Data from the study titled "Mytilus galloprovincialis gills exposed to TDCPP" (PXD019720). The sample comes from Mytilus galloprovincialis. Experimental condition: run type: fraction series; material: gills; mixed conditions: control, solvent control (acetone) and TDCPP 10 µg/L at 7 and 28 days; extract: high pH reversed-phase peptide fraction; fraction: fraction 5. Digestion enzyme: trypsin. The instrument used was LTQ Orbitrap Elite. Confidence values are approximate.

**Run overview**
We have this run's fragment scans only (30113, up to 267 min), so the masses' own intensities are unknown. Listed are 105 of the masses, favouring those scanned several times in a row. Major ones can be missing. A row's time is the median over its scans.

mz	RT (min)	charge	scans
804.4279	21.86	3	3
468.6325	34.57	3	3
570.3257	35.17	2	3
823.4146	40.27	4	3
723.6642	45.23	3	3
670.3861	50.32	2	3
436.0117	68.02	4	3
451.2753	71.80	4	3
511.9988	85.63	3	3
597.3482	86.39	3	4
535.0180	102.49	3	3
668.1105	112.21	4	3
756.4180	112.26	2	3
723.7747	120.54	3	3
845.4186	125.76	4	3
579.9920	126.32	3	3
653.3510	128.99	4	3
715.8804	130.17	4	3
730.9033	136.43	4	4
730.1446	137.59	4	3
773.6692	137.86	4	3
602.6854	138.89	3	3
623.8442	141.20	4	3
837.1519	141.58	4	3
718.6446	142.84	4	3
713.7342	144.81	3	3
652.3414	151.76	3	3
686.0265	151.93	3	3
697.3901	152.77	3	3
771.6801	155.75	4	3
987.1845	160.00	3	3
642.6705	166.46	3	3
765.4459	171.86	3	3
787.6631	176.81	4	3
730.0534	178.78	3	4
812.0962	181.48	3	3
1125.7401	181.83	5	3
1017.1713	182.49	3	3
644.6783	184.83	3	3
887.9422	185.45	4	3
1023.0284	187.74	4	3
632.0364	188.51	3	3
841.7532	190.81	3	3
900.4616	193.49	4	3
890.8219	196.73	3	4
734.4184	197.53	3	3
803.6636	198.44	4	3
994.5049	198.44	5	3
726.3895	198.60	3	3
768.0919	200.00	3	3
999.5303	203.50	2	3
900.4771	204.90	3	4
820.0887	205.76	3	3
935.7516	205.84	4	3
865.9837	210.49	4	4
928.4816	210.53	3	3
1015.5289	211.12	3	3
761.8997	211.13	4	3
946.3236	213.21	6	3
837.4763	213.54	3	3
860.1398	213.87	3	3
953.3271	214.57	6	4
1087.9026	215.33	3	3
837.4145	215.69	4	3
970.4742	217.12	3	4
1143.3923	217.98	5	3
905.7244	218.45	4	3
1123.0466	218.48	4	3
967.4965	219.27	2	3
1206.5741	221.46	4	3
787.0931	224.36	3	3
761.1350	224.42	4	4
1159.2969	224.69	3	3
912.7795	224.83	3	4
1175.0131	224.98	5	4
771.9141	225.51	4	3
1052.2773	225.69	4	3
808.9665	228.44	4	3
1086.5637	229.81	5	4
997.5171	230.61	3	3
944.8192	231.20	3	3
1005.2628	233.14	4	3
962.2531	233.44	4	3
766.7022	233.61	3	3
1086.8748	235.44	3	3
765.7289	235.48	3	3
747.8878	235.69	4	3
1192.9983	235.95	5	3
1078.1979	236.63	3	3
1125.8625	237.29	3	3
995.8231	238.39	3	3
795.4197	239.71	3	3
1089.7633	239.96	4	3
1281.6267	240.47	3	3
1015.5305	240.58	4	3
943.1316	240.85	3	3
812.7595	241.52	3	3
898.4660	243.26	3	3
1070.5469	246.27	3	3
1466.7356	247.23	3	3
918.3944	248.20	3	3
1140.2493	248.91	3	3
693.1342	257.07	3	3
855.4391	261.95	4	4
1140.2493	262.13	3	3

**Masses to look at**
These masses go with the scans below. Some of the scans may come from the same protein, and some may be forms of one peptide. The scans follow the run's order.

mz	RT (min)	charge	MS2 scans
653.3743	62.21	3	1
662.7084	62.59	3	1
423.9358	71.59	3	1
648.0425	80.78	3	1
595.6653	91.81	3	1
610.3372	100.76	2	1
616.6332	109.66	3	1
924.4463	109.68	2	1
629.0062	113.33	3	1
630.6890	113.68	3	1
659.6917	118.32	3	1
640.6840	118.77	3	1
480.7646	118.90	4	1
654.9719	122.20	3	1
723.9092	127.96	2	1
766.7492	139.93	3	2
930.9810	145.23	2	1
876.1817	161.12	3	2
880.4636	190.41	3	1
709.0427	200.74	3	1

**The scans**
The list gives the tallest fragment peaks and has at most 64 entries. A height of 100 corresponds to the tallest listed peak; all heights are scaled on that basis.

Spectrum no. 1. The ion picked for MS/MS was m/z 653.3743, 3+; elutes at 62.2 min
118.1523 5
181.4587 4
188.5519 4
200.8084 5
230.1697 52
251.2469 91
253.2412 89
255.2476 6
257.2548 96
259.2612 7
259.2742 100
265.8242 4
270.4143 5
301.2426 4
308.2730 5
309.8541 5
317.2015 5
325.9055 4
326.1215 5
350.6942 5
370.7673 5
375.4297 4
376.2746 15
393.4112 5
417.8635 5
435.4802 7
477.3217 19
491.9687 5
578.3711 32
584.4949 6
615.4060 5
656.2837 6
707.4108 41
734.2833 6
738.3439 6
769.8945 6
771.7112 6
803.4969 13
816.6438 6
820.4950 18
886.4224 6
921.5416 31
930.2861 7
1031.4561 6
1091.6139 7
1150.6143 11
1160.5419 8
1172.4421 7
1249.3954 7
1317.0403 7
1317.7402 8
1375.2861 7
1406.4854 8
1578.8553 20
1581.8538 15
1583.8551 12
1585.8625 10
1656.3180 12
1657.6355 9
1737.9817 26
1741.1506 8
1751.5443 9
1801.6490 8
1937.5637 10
Top hit: (+229.16)-SK(+229.16)EM(+15.99)STIETTK(+229.16)
Confidence in the match: confident
Protein: Major vault protein (MGAL_10B062589, A0A8B6C847)
What each peak is:
230.1697  whole tag
317.2015  b(1)
376.2746  y(1)
477.3217  y(2)
578.3711  y(3)
707.4108  y(4)
803.4969  b(3)
820.4950  y(5)
921.5416  y(6)
1091.6139  y(8)-CH4SO

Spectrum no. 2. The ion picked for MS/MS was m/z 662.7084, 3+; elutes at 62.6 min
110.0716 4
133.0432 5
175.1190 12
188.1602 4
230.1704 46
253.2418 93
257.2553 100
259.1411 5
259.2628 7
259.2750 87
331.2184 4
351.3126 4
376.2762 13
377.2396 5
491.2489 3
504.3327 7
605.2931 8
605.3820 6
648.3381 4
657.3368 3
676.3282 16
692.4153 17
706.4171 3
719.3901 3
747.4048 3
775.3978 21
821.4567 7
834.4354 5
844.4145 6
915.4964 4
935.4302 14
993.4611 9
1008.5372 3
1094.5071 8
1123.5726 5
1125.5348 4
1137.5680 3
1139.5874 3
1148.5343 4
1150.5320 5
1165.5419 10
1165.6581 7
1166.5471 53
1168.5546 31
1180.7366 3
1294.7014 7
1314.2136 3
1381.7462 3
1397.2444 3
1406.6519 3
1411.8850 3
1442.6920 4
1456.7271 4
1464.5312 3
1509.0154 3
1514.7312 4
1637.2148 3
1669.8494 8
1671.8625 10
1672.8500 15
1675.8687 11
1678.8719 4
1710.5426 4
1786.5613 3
Top hit: (+229.16)-FK(+229.16)ESSQESTQK(+229.16)
Confidence in the match: fairly confident
Protein: glutamate synthase (ferredoxin) (MGAL_10B086331, A0A8B6E3G0)
What each peak is:
230.1704  whole tag
376.2762  y(1)
377.2396  b(1)
504.3327  y(2)
605.3820  y(3)
692.4153  y(4)
821.4567  y(5)
1123.5726  y(8)
1165.6581  b(6)
1294.7014  b(7)
1381.7462  b(8)
Probable second peptide in the scan: (+229.16)-TC(+57.02)NAVC(+57.02)ITR [z=2] - y(1) 175.1190, b(2) 491.2489, b(3) 605.2931, b(4) 676.3282, y(6) 719.3901, b(5) 775.3978, b(6) 935.4302, y(8) 993.4611

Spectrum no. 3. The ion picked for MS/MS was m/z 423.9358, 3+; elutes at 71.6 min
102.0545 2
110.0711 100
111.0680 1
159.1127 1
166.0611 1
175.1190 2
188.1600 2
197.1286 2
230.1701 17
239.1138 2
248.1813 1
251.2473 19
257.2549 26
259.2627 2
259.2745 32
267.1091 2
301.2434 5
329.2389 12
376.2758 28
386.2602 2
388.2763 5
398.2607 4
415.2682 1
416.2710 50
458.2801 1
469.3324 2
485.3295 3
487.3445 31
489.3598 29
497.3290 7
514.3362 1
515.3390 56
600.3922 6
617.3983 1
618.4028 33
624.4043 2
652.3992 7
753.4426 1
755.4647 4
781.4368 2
Top hit: (+229.16)-VSVHELK(+229.16)
Confidence in the match: fairly confident
Protein: Sulfhydryl light chain (MGAL_10B069198, A0A8B6CHC6)
What each peak is:
102.0545  E immonium
110.0711  H immonium
230.1701  whole tag
239.1138  int(HE-CO)
267.1091  int(HE)
301.2434  a(1)
329.2389  b(1)
376.2758  y(1)
388.2763  a(2)
398.2607  b(2)-H2O
416.2710  b(2)
487.3445  a(3)
489.3598  y(2)
497.3290  b(3)-H2O
515.3390  b(3)
600.3922  y(3)-H2O
618.4028  y(3)
624.4043  a(4)
652.3992  b(4)
753.4426  a(5)
755.4647  y(4)
781.4368  b(5)

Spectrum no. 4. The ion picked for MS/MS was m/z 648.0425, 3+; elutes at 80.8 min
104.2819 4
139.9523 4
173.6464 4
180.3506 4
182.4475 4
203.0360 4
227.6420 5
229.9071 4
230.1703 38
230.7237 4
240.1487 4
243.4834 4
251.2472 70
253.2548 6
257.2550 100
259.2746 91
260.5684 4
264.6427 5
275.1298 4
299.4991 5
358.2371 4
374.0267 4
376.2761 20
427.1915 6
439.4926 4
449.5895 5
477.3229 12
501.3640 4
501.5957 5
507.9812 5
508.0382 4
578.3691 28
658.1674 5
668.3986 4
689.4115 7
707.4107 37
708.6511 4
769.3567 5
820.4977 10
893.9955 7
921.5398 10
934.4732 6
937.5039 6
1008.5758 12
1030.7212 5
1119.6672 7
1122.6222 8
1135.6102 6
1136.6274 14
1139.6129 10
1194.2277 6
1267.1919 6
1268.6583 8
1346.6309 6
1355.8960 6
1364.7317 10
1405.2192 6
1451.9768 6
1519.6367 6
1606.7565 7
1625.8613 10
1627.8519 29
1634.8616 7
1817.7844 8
Against scan 1, the neutral mass is about 16.00 Da lighter. The peaks in common include that scan's y(1), y(2), y(3), y(4), y(5) and y(6).
Top hit: (+229.16)-SK(+229.16)EMSTIETTK(+229.16)
Confidence in the match: confident
Protein: Major vault protein (MGAL_10B062589, A0A8B6C847)
What each peak is:
230.1703  whole tag
376.2761  y(1)
477.3229  y(2)
578.3691  y(3)
707.4107  y(4)
820.4977  y(5)
921.5398  y(6)
1008.5758  y(7)
1122.6222  b(6)
1139.6129  y(8)
1268.6583  y(9)
1364.7317  b(8)

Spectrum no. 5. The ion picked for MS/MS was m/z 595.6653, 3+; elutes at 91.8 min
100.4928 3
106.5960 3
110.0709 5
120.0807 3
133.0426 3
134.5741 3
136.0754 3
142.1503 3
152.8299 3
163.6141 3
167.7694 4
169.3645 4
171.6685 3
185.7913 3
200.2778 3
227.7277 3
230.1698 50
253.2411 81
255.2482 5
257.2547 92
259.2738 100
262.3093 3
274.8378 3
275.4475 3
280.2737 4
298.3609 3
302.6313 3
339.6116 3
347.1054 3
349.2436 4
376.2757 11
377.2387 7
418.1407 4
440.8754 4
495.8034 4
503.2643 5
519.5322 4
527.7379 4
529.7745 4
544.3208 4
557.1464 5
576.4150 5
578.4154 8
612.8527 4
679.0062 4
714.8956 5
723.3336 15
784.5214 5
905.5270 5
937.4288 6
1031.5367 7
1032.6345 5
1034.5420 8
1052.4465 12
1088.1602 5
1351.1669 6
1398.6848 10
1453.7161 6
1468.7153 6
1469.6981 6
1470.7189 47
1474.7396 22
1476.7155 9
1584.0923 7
Top hit: (+229.16)-FC(+57.02)ADVDDK(+229.16)K(+229.16)
Confidence in the match: fairly confident
Protein: Sulfhydryl light chain (MGAL_10B069198, A0A8B6CHC6)
What each peak is:
120.0807  F immonium
133.0426  C(cam) immonium
230.1698  whole tag
349.2436  a(1)
376.2757  y(1)
377.2387  b(1)
723.3336  b(4)
937.4288  b(6)
1052.4465  b(7)

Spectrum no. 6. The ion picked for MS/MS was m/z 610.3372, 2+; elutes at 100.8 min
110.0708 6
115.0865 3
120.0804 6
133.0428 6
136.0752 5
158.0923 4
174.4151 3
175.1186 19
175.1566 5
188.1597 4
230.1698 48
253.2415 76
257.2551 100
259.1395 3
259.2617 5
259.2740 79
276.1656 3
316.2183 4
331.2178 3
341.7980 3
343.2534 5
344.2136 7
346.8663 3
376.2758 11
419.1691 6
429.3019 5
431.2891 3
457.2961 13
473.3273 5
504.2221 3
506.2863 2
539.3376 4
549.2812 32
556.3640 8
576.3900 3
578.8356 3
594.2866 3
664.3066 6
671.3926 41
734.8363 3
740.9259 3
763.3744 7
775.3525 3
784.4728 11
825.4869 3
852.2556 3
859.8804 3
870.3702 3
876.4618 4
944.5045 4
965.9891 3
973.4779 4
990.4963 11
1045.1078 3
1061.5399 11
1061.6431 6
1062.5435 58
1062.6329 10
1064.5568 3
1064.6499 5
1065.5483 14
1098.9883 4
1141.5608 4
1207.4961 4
Top hit: (+229.16)-NLVDLC(+57.02)TR
Confidence in the match: confident
Protein: Metaxin (MGAL_10B029602, A0A8B6G4H7)
What each peak is:
133.0428  C(cam) immonium
158.0923  y(1)-NH3
175.1186  y(1)
230.1698  whole tag
259.1395  y(2)-NH3
276.1656  y(2)
316.2183  a(1)
344.2136  b(1)
419.1691  y(3)-NH3
429.3019  a(2)
457.2961  b(2)
539.3376  b(3)-NH3
549.2812  y(4)
556.3640  b(3)
664.3066  y(5)
671.3926  b(4)
763.3744  y(6)
784.4728  b(5)
876.4618  y(7)
944.5045  b(6)

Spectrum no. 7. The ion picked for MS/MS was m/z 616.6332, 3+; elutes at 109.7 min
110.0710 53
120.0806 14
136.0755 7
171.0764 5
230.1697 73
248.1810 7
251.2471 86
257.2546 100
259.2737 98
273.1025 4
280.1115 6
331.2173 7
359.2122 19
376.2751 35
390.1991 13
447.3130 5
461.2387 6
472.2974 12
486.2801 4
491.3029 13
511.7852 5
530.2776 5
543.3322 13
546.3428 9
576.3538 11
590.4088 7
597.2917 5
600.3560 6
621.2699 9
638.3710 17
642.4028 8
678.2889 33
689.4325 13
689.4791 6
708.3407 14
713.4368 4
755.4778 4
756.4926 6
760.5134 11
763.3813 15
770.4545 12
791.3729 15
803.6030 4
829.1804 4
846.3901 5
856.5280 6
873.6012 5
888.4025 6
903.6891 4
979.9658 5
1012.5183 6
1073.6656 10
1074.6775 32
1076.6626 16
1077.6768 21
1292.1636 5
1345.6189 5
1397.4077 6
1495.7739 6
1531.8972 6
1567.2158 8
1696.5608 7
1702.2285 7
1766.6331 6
Top hit: (+229.16)-C(+57.02)AC(+57.02)GLTGTC(+57.02)FDK(+229.16)
Confidence in the match: confident
Protein: Fibrillin 1 (MGAL_10B019865, A0A8B6FAX5)
What each peak is:
120.0806  F immonium
230.1697  whole tag
376.2751  y(1)
390.1991  b(1)
461.2387  b(2)
491.3029  y(2)
621.2699  b(3)
638.3710  y(3)
678.2889  b(4)
763.3813  a(5)
791.3729  b(5)

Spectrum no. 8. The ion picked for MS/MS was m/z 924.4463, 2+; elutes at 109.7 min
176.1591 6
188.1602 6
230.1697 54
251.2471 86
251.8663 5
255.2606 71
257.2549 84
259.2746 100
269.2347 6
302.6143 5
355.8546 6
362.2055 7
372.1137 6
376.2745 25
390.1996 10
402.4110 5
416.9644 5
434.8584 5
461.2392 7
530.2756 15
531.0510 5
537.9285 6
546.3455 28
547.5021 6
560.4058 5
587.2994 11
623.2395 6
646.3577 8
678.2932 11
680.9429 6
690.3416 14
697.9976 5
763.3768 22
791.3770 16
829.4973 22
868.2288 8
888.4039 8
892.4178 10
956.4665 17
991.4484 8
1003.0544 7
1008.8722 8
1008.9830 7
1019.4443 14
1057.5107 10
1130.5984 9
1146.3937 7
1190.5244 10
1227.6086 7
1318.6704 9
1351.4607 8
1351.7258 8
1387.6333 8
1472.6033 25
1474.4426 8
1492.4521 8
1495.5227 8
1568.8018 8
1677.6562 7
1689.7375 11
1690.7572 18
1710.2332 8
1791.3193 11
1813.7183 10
The same neutral mass as scan 7, at another charge and at about the same time. Shared peaks include that scan's b(1), b(2), b(4), b(5) and y(1).
Top hit: (+229.16)-C(+57.02)AC(+57.02)GLTGTC(+57.02)FDK(+229.16)
Confidence in the match: confident
Protein: Fibrillin 1 (MGAL_10B019865, A0A8B6FAX5)
What each peak is:
230.1697  whole tag
362.2055  a(1)
376.2745  y(1)
390.1996  b(1)
461.2392  b(2)
678.2932  b(4)
763.3768  a(5)
791.3770  b(5)
892.4178  b(6)
956.4665  y(6)
1057.5107  y(7)
1227.6086  y(9)
1387.6333  y(10)
1472.6033  b(11)

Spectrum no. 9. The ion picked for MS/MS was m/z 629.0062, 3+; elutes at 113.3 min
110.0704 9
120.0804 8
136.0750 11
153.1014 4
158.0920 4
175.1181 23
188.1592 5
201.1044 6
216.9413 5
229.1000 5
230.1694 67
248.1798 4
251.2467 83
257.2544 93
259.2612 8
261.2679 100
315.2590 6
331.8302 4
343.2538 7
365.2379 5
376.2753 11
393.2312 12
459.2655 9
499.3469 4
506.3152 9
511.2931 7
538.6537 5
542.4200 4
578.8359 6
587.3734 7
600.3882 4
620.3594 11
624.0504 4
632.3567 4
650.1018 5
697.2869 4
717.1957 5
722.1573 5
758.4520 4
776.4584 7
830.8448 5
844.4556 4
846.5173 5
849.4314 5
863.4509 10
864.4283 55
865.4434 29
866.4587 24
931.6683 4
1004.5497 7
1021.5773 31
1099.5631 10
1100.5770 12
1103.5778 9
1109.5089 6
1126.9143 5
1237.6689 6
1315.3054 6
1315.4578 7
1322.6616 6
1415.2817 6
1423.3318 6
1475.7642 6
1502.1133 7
Top hit: (+229.16)-YLNEDPMFNK(+229.16)R
Confidence in the match: leaning
Protein: glutamate synthase (ferredoxin) (MGAL_10B086331, A0A8B6E3G0), if the peptide is right
What each peak is:
120.0804  F immonium
136.0750  Y immonium
158.0920  y(1)-NH3
175.1181  y(1)
230.1694  whole tag
365.2379  a(1)
393.2312  b(1)
506.3152  b(2)
511.2931  y(6)++
620.3594  b(3)
776.4584  y(4)-NH3
864.4283  b(5)
1004.5497  y(6)-NH3
1021.5773  y(6)

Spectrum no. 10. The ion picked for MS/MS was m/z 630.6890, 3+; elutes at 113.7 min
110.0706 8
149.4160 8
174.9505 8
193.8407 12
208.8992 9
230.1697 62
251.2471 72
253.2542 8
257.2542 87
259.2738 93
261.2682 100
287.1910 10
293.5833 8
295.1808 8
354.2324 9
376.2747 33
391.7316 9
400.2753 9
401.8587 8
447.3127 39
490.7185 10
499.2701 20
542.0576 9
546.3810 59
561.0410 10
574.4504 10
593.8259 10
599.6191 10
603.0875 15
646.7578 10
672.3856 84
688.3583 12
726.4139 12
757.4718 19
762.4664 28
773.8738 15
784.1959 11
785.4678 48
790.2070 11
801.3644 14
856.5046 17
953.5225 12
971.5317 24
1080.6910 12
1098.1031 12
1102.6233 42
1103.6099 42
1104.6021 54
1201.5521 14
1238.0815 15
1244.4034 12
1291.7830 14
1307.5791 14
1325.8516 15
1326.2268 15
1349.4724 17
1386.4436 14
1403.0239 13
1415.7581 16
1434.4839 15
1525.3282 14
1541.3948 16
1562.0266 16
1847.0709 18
Top hit: (+229.16)-GISQGLADNC(+57.02)VVAK(+229.16)
Confidence in the match: confident
Protein: threonine--tRNA ligase (MGAL_10B042601, A0A8B6C556)
What each peak is:
230.1697  whole tag
287.1910  b(1)
376.2747  y(1)
400.2753  b(2)
447.3127  y(2)
546.3810  y(3)
672.3856  b(5)
757.4718  a(6)
785.4678  b(6)
856.5046  b(7)
953.5225  b(8)-H2O
971.5317  b(8)

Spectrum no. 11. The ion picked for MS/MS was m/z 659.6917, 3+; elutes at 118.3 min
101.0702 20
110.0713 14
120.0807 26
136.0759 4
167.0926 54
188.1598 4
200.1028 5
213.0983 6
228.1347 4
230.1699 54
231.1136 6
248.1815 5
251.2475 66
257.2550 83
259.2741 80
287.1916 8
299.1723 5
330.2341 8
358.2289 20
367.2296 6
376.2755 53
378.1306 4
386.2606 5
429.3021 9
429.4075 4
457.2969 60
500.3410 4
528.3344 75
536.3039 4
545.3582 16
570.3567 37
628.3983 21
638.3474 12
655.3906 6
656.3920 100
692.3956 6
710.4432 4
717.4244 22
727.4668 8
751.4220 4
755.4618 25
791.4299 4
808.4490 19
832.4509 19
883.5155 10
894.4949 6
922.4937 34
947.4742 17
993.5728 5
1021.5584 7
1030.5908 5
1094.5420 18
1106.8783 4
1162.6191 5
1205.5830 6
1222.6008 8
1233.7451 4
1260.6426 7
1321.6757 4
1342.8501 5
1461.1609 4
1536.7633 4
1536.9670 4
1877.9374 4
Top hit: (+229.16)-GAVAQVQFDDFH(+57.02)K(+229.16)
Confidence in the match: fairly confident
Protein: Major vault protein (MGAL_10B062589, A0A8B6C847)
What each peak is:
101.0702  Q immonium
110.0713  H immonium
120.0807  F immonium
200.1028  int(AQ)
228.1347  int(QV)
230.1699  whole tag
287.1916  b(1)
299.1723  int(VAQ)
330.2341  a(2)
358.2289  b(2)
376.2755  y(1)
378.1306  int(FDD)
429.3021  a(3)
457.2969  b(3)
500.3410  a(4)
528.3344  b(4)
570.3567  y(2)
628.3983  a(5)
656.3920  b(5)
717.4244  y(3)
727.4668  a(6)
755.4618  b(6)
832.4509  y(4)
883.5155  b(7)
947.4742  y(5)
1030.5908  b(8)
1094.5420  y(6)
1205.5830  y(7)-NH3
1222.6008  y(7)
1260.6426  b(10)
1321.6757  y(8)

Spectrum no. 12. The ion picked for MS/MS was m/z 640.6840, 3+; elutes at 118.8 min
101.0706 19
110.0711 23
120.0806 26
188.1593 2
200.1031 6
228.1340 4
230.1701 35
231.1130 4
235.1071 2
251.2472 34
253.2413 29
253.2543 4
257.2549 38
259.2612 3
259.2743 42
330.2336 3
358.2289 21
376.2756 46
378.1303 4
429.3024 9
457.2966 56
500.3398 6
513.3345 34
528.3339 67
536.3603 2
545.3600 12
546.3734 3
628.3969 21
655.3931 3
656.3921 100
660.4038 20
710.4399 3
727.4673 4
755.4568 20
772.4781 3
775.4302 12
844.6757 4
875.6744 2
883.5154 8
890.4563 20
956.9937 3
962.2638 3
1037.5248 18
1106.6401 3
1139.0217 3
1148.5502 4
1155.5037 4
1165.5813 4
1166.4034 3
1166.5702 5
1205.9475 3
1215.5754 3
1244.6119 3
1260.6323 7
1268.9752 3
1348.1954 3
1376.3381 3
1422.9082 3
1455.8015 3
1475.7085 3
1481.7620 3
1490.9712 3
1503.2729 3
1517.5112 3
Against scan 11, this peptide measures about 57.02 Da lighter. Shared peaks include scan 11's b(2), b(3), b(4), b(5), b(6), b(7), b(10) and y(1). Shifted by that mass: that scan's y(2) to 513.3345, y(3) to 660.4038, y(4) to 775.4302, y(5) to 890.4563, y(6) to 1037.5248.
Top hit: (+229.16)-GAVAQVQFDDFHK(+229.16)
Confidence in the match: confident
Protein: Major vault protein (MGAL_10B062589, A0A8B6C847)
What each peak is:
101.0706  Q immonium
110.0711  H immonium
120.0806  F immonium
200.1031  int(AQ)
228.1340  int(QV)
230.1701  whole tag
330.2336  a(2)
358.2289  b(2)
376.2756  y(1)
378.1303  int(FDD)
429.3024  a(3)
457.2966  b(3)
500.3398  a(4)
513.3345  y(2)
528.3339  b(4)
628.3969  a(5)
656.3921  b(5)
660.4038  y(3)
727.4673  a(6)
755.4568  b(6)
775.4302  y(4)
883.5154  b(7)
890.4563  y(5)
1037.5248  y(6)
1148.5502  y(7)-NH3
1165.5813  y(7)
1260.6323  b(10)

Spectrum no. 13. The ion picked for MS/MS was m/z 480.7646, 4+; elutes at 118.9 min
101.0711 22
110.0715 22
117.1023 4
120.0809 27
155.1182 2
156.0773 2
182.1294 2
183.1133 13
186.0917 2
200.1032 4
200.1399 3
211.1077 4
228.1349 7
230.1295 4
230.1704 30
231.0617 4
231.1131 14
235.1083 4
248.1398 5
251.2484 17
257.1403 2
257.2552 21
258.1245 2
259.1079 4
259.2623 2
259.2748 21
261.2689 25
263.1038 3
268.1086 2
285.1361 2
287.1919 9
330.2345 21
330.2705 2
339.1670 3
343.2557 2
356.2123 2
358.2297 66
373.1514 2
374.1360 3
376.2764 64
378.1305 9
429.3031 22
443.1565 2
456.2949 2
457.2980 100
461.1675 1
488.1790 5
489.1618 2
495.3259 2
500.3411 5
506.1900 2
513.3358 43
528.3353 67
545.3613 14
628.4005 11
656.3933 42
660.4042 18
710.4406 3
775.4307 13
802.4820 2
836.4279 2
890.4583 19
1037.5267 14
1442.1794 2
Same neutral mass as scan 12, in a different charge state and at about the same time. Recurring here: scan 12's b(4), b(5), y(1), y(2), y(3), y(4), y(5) and y(6).
Top hit: (+229.16)-GAVAQVQFDDFHK(+229.16)
Confidence in the match: confident
Protein: Major vault protein (MGAL_10B062589, A0A8B6C847)
What each peak is:
101.0711  Q immonium
110.0715  H immonium
120.0809  F immonium
200.1032  int(AQ)
200.1399  int(QV-CO)
228.1349  int(QV)
230.1704  whole tag
231.0617  int(DD)
235.1083  int(FD-CO)
257.1403  int(FH-CO)
263.1038  int(FD)
285.1361  int(FH)
287.1919  b(1)
330.2345  a(2)
358.2297  b(2)
376.2764  y(1)
378.1305  int(FDD)
429.3031  a(3)
457.2980  b(3)
495.3259  y(2)-H2O
500.3411  a(4)
506.1900  int(QFDD)
513.3358  y(2)
528.3353  b(4)
628.4005  a(5)
656.3933  b(5)
660.4042  y(3)
775.4307  y(4)
890.4583  y(5)
1037.5267  y(6)

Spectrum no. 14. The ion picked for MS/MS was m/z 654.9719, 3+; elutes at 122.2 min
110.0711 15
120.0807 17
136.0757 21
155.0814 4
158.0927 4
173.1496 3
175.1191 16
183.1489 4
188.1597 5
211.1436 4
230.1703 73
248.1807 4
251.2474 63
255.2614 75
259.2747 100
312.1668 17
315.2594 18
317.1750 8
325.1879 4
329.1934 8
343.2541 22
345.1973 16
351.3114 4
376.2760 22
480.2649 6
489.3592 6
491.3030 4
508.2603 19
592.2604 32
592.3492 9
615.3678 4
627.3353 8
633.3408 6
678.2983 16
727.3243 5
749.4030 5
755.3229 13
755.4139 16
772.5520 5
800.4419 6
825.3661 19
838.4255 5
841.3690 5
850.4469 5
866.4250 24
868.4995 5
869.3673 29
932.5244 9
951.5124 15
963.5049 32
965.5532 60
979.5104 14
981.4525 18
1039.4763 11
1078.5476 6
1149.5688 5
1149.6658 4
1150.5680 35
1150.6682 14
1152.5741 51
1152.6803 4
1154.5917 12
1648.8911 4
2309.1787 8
Top hit: (+229.16)-C(+57.02)SDYNIGVFGSC(+57.02)QAR
Confidence in the match: confident
Protein: Fibrillin 1 (MGAL_10B019865, A0A8B6FAX5)
What each peak is:
120.0807  F immonium
136.0757  Y immonium
158.0927  y(1)-NH3
175.1191  y(1)
230.1703  whole tag
592.2604  b(3)
678.2983  y(6)
727.3243  a(4)
755.3229  b(4)
825.3661  y(7)
841.3690  a(5)
869.3673  b(5)
981.4525  y(9)
1039.4763  b(7)

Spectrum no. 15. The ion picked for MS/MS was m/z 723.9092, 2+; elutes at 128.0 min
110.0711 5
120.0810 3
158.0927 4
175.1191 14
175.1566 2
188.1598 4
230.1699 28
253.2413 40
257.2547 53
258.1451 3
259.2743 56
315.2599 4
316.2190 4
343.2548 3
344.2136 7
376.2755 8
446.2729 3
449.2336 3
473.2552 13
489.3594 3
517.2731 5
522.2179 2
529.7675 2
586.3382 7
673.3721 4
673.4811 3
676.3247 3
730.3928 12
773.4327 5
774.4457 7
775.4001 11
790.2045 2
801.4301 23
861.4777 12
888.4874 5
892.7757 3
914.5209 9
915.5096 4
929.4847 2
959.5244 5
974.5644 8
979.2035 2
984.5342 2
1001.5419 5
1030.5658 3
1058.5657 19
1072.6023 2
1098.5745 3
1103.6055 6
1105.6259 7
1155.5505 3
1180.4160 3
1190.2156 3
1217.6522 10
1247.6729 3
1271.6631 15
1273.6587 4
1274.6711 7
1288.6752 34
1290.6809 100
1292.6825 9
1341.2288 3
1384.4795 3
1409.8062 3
Top hit: (+229.16)-NELSGALSGLTR
Confidence in the match: confident
Protein: threonine--tRNA ligase (MGAL_10B042601, A0A8B6C556)
What each peak is:
158.0927  y(1)-NH3
175.1191  y(1)
230.1699  whole tag
258.1451  int(LSG)
316.2190  a(1)
344.2136  b(1)
446.2729  y(4)
473.2552  b(2)
586.3382  b(3)
673.3721  b(4)
730.3928  b(5)
773.4327  a(6)
774.4457  y(8)
801.4301  b(6)
861.4777  y(9)
914.5209  b(7)
974.5644  y(10)
1001.5419  b(8)
1030.5658  a(9)
1058.5657  b(9)
1103.6055  y(11)

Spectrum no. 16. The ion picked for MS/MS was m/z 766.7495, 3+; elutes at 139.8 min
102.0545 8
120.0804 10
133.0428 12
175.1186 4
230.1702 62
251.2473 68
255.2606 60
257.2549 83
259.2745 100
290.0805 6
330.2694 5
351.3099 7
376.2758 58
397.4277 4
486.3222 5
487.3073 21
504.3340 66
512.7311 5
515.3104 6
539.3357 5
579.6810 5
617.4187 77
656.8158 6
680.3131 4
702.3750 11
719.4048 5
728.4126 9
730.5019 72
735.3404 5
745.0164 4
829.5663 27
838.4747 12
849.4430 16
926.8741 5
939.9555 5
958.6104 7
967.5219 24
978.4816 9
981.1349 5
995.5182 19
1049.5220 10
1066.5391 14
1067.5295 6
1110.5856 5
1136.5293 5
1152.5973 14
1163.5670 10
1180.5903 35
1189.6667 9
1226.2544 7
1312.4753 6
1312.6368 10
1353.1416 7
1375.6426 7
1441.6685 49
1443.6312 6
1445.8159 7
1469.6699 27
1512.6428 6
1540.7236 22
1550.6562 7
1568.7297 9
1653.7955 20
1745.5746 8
Top hit: (+229.16)-REFGFEANC(+57.02)EVLLQK(+229.16)
Confidence in the match: confident
Protein: Fibrillin 1 (MGAL_10B019865, A0A8B6FAX5)
What each peak is:
102.0545  E immonium
120.0804  F immonium
133.0428  C(cam) immonium
230.1702  whole tag
290.0805  int(C(+57.02)E)
376.2758  y(1)
486.3222  y(2)-H2O
487.3073  y(2)-NH3
504.3340  y(2)
515.3104  b(2)
617.4187  y(3)
702.3750  b(4)-NH3
719.4048  b(4)
730.5019  y(4)
735.3404  b(10)++
829.5663  y(5)
849.4430  b(5)-NH3
958.6104  y(6)
967.5219  a(6)
978.4816  b(6)-NH3
995.5182  b(6)
1049.5220  b(7)-NH3
1066.5391  b(7)
1152.5973  a(8)
1163.5670  b(8)-NH3
1180.5903  b(8)
1441.6685  a(10)
1469.6699  b(10)
1568.7297  b(11)

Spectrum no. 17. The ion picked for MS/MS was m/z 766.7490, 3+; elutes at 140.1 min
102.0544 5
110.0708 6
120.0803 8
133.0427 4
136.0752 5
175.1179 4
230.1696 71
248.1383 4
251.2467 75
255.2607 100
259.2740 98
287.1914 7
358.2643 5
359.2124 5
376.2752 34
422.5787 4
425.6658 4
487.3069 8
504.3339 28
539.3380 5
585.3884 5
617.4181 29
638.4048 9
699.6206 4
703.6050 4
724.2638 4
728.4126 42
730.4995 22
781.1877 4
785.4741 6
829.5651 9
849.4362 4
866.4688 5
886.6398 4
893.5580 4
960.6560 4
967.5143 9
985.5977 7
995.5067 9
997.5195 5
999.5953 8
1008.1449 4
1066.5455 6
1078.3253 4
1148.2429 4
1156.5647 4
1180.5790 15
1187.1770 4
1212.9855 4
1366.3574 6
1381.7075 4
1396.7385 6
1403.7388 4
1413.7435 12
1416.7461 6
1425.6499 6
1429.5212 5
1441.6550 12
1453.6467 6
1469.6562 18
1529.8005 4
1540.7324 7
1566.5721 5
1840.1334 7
Same precursor as scan 16 and at about the same time. The peaks in common include scan 16's b(7), b(8), b(10), y(1), y(2), y(3), y(4) and y(5).
Top hit: (+229.16)-REFGFEANC(+57.02)EVLLQK(+229.16)
Confidence in the match: confident
Protein: Fibrillin 1 (MGAL_10B019865, A0A8B6FAX5)
What each peak is:
102.0544  E immonium
120.0803  F immonium
133.0427  C(cam) immonium
230.1696  whole tag
358.2643  y(1)-H2O
376.2752  y(1)
487.3069  y(2)-NH3
504.3339  y(2)
617.4181  y(3)
730.4995  y(4)
829.5651  y(5)
849.4362  b(5)-NH3
866.4688  b(5)
967.5143  a(6)
995.5067  b(6)
1066.5455  b(7)
1180.5790  b(8)
1469.6562  b(10)

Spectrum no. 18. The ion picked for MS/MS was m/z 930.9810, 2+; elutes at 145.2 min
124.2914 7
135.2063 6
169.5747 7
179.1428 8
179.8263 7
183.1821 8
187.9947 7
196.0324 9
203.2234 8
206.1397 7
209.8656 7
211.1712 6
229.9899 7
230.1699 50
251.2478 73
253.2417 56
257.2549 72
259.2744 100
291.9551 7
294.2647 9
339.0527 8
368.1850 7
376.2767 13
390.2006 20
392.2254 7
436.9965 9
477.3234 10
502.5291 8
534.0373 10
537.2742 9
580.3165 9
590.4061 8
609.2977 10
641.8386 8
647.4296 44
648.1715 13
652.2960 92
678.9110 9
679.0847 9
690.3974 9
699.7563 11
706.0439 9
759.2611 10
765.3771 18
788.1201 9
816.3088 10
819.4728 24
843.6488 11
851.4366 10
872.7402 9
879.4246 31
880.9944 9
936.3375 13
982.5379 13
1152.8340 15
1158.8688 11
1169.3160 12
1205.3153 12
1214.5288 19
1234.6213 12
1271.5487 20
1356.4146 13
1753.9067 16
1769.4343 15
Top hit: (+229.16)-C(+57.02)FDINYGN(+0.98)GITK(+229.16)
Confidence in the match: confident
Protein: Fibrillin 1 (MGAL_10B019865, A0A8B6FAX5)
What each peak is:
230.1699  whole tag
376.2767  y(1)
390.2006  b(1)
477.3234  y(2)
537.2742  b(2)
590.4061  y(3)
647.4296  y(4)
652.2960  b(3)
765.3771  b(4)
819.4728  y(6)
879.4246  b(5)
982.5379  y(7)
1214.5288  b(8)
1271.5487  b(9)

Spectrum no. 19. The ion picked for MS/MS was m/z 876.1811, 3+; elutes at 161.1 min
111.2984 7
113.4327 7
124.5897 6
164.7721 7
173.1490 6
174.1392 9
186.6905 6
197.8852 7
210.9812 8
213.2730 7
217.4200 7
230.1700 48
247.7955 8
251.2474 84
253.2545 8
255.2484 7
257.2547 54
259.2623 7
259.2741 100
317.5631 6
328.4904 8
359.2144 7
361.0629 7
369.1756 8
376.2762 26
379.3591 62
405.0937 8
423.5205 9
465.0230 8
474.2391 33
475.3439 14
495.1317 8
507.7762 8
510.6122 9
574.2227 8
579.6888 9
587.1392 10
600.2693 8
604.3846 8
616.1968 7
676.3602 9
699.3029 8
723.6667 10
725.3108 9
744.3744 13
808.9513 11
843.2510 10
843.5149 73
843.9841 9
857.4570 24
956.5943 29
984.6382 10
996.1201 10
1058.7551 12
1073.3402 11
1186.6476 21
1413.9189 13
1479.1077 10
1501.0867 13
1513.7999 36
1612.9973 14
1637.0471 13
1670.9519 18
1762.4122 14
Top hit: (+229.16)-EDVGNLILK(+229.16)DDLPAAEVK(+229.16)
Confidence in the match: confident
Protein: Fibrillin 1 (MGAL_10B019865, A0A8B6FAX5)
What each peak is:
230.1700  whole tag
359.2144  b(1)
369.1756  int(PAAE)
376.2762  y(1)
474.2391  b(2)
475.3439  y(2)
604.3846  y(3)
744.3744  b(5)
843.5149  y(6)
857.4570  b(6)
956.5943  y(7)
1186.6476  y(9)
1670.9519  b(11)

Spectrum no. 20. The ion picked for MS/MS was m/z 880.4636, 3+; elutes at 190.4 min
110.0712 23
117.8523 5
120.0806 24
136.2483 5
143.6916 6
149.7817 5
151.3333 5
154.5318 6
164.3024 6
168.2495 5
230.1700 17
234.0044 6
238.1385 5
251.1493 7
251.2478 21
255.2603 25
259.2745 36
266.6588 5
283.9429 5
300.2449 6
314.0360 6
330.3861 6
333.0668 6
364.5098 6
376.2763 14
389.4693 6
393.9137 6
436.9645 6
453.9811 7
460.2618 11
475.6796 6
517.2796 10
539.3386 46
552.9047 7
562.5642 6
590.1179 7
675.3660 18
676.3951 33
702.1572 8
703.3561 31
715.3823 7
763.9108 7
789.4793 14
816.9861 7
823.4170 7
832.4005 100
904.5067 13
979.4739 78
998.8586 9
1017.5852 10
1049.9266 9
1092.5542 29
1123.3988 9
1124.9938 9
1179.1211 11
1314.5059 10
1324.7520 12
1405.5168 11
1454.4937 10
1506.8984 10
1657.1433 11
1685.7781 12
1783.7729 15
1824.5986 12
Top hit: (+229.16)-ETGWEFISQTDVLDLHYK(+229.16)
Confidence in the match: confident
Protein: Proteasome subunit beta (MGAL_10B088456, A0A8B6FB32)
What each peak is:
110.0712  H immonium
120.0806  F immonium
230.1700  whole tag
251.1493  int(LH)
376.2763  y(1)
460.2618  b(2)
517.2796  b(3)
539.3386  y(2)
675.3660  a(4)
676.3951  y(3)
703.3561  b(4)
789.4793  y(4)
832.4005  b(5)
904.5067  y(5)
979.4739  b(6)
1017.5852  y(6)
1092.5542  b(7)

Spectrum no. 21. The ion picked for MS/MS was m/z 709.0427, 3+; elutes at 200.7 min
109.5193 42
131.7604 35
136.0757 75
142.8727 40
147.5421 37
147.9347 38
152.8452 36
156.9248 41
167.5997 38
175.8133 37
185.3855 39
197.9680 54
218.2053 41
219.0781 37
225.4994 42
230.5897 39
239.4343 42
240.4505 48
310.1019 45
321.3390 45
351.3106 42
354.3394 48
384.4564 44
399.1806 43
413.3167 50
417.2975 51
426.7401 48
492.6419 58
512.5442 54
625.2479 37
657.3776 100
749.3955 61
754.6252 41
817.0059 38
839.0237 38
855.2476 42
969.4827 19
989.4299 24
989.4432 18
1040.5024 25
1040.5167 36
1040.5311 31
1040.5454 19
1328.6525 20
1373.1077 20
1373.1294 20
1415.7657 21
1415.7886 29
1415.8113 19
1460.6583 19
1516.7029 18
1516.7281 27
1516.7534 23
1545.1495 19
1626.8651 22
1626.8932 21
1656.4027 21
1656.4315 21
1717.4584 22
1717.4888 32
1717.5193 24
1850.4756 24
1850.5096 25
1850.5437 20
Top hit: unassigned

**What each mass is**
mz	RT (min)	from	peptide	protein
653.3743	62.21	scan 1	(+229.16)-SK(+229.16)EM(+15.99)STIETTK(+229.16)	Major vault protein (A0A8B6C847)
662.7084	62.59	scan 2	(+229.16)-FK(+229.16)ESSQESTQK(+229.16)	glutamate synthase (ferredoxin) (A0A8B6E3G0)
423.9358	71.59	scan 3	(+229.16)-VSVHELK(+229.16)	Sulfhydryl light chain (A0A8B6CHC6)
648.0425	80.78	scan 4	(+229.16)-SK(+229.16)EMSTIETTK(+229.16)	Major vault protein (A0A8B6C847)
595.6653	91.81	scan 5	(+229.16)-FC(+57.02)ADVDDK(+229.16)K(+229.16)	Sulfhydryl light chain (A0A8B6CHC6)
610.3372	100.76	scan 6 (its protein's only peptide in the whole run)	(+229.16)-NLVDLC(+57.02)TR	Metaxin (A0A8B6G4H7) (rests on one peptide)
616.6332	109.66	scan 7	(+229.16)-C(+57.02)AC(+57.02)GLTGTC(+57.02)FDK(+229.16)	Fibrillin 1 (A0A8B6FAX5)
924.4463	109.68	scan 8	(+229.16)-C(+57.02)AC(+57.02)GLTGTC(+57.02)FDK(+229.16)	Fibrillin 1 (A0A8B6FAX5)
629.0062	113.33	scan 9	(+229.16)-YLNEDPMFNK(+229.16)R (uncertain)	glutamate synthase (ferredoxin) (A0A8B6E3G0), if the peptide is right
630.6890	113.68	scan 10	(+229.16)-GISQGLADNC(+57.02)VVAK(+229.16)	threonine--tRNA ligase (A0A8B6C556)
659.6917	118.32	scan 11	(+229.16)-GAVAQVQFDDFH(+57.02)K(+229.16)	Major vault protein (A0A8B6C847)
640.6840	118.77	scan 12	(+229.16)-GAVAQVQFDDFHK(+229.16)	Major vault protein (A0A8B6C847)
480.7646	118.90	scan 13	(+229.16)-GAVAQVQFDDFHK(+229.16)	Major vault protein (A0A8B6C847)
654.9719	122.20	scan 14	(+229.16)-C(+57.02)SDYNIGVFGSC(+57.02)QAR	Fibrillin 1 (A0A8B6FAX5)
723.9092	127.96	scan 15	(+229.16)-NELSGALSGLTR	threonine--tRNA ligase (A0A8B6C556)
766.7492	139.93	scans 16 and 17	(+229.16)-REFGFEANC(+57.02)EVLLQK(+229.16)	Fibrillin 1 (A0A8B6FAX5)
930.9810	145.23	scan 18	(+229.16)-C(+57.02)FDINYGN(+0.98)GITK(+229.16)	Fibrillin 1 (A0A8B6FAX5)
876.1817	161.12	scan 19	(+229.16)-EDVGNLILK(+229.16)DDLPAAEVK(+229.16)	Fibrillin 1 (A0A8B6FAX5)
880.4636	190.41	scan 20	(+229.16)-ETGWEFISQTDVLDLHYK(+229.16)	Proteasome subunit beta (A0A8B6FB32)
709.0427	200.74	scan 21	unknown	-

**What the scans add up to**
- Scans 1, 4, 11, 12 and 13: 2 peptides of Major vault protein (MGAL_10B062589, A0A8B6C847). These scans cover residues 582-594 and 775-785 of its 858 residues.
- Scans 3 and 5: 2 peptides of Sulfhydryl light chain (MGAL_10B069198, A0A8B6CHC6). These scans cover residues 23-29 and 36-44 of its 136 residues.
- Scans 7, 8, 14, 16, 17, 18 and 19: 5 peptides of Fibrillin 1 (MGAL_10B019865, A0A8B6FAX5). These scans cover residues 27-38, 90-104, 256-273, 363-374 and 496-510 of its 663 residues.
- Scans 10 and 15: 2 peptides of threonine--tRNA ligase (MGAL_10B042601, A0A8B6C556). These scans cover residues 114-127 and 449-460 of its 728 residues.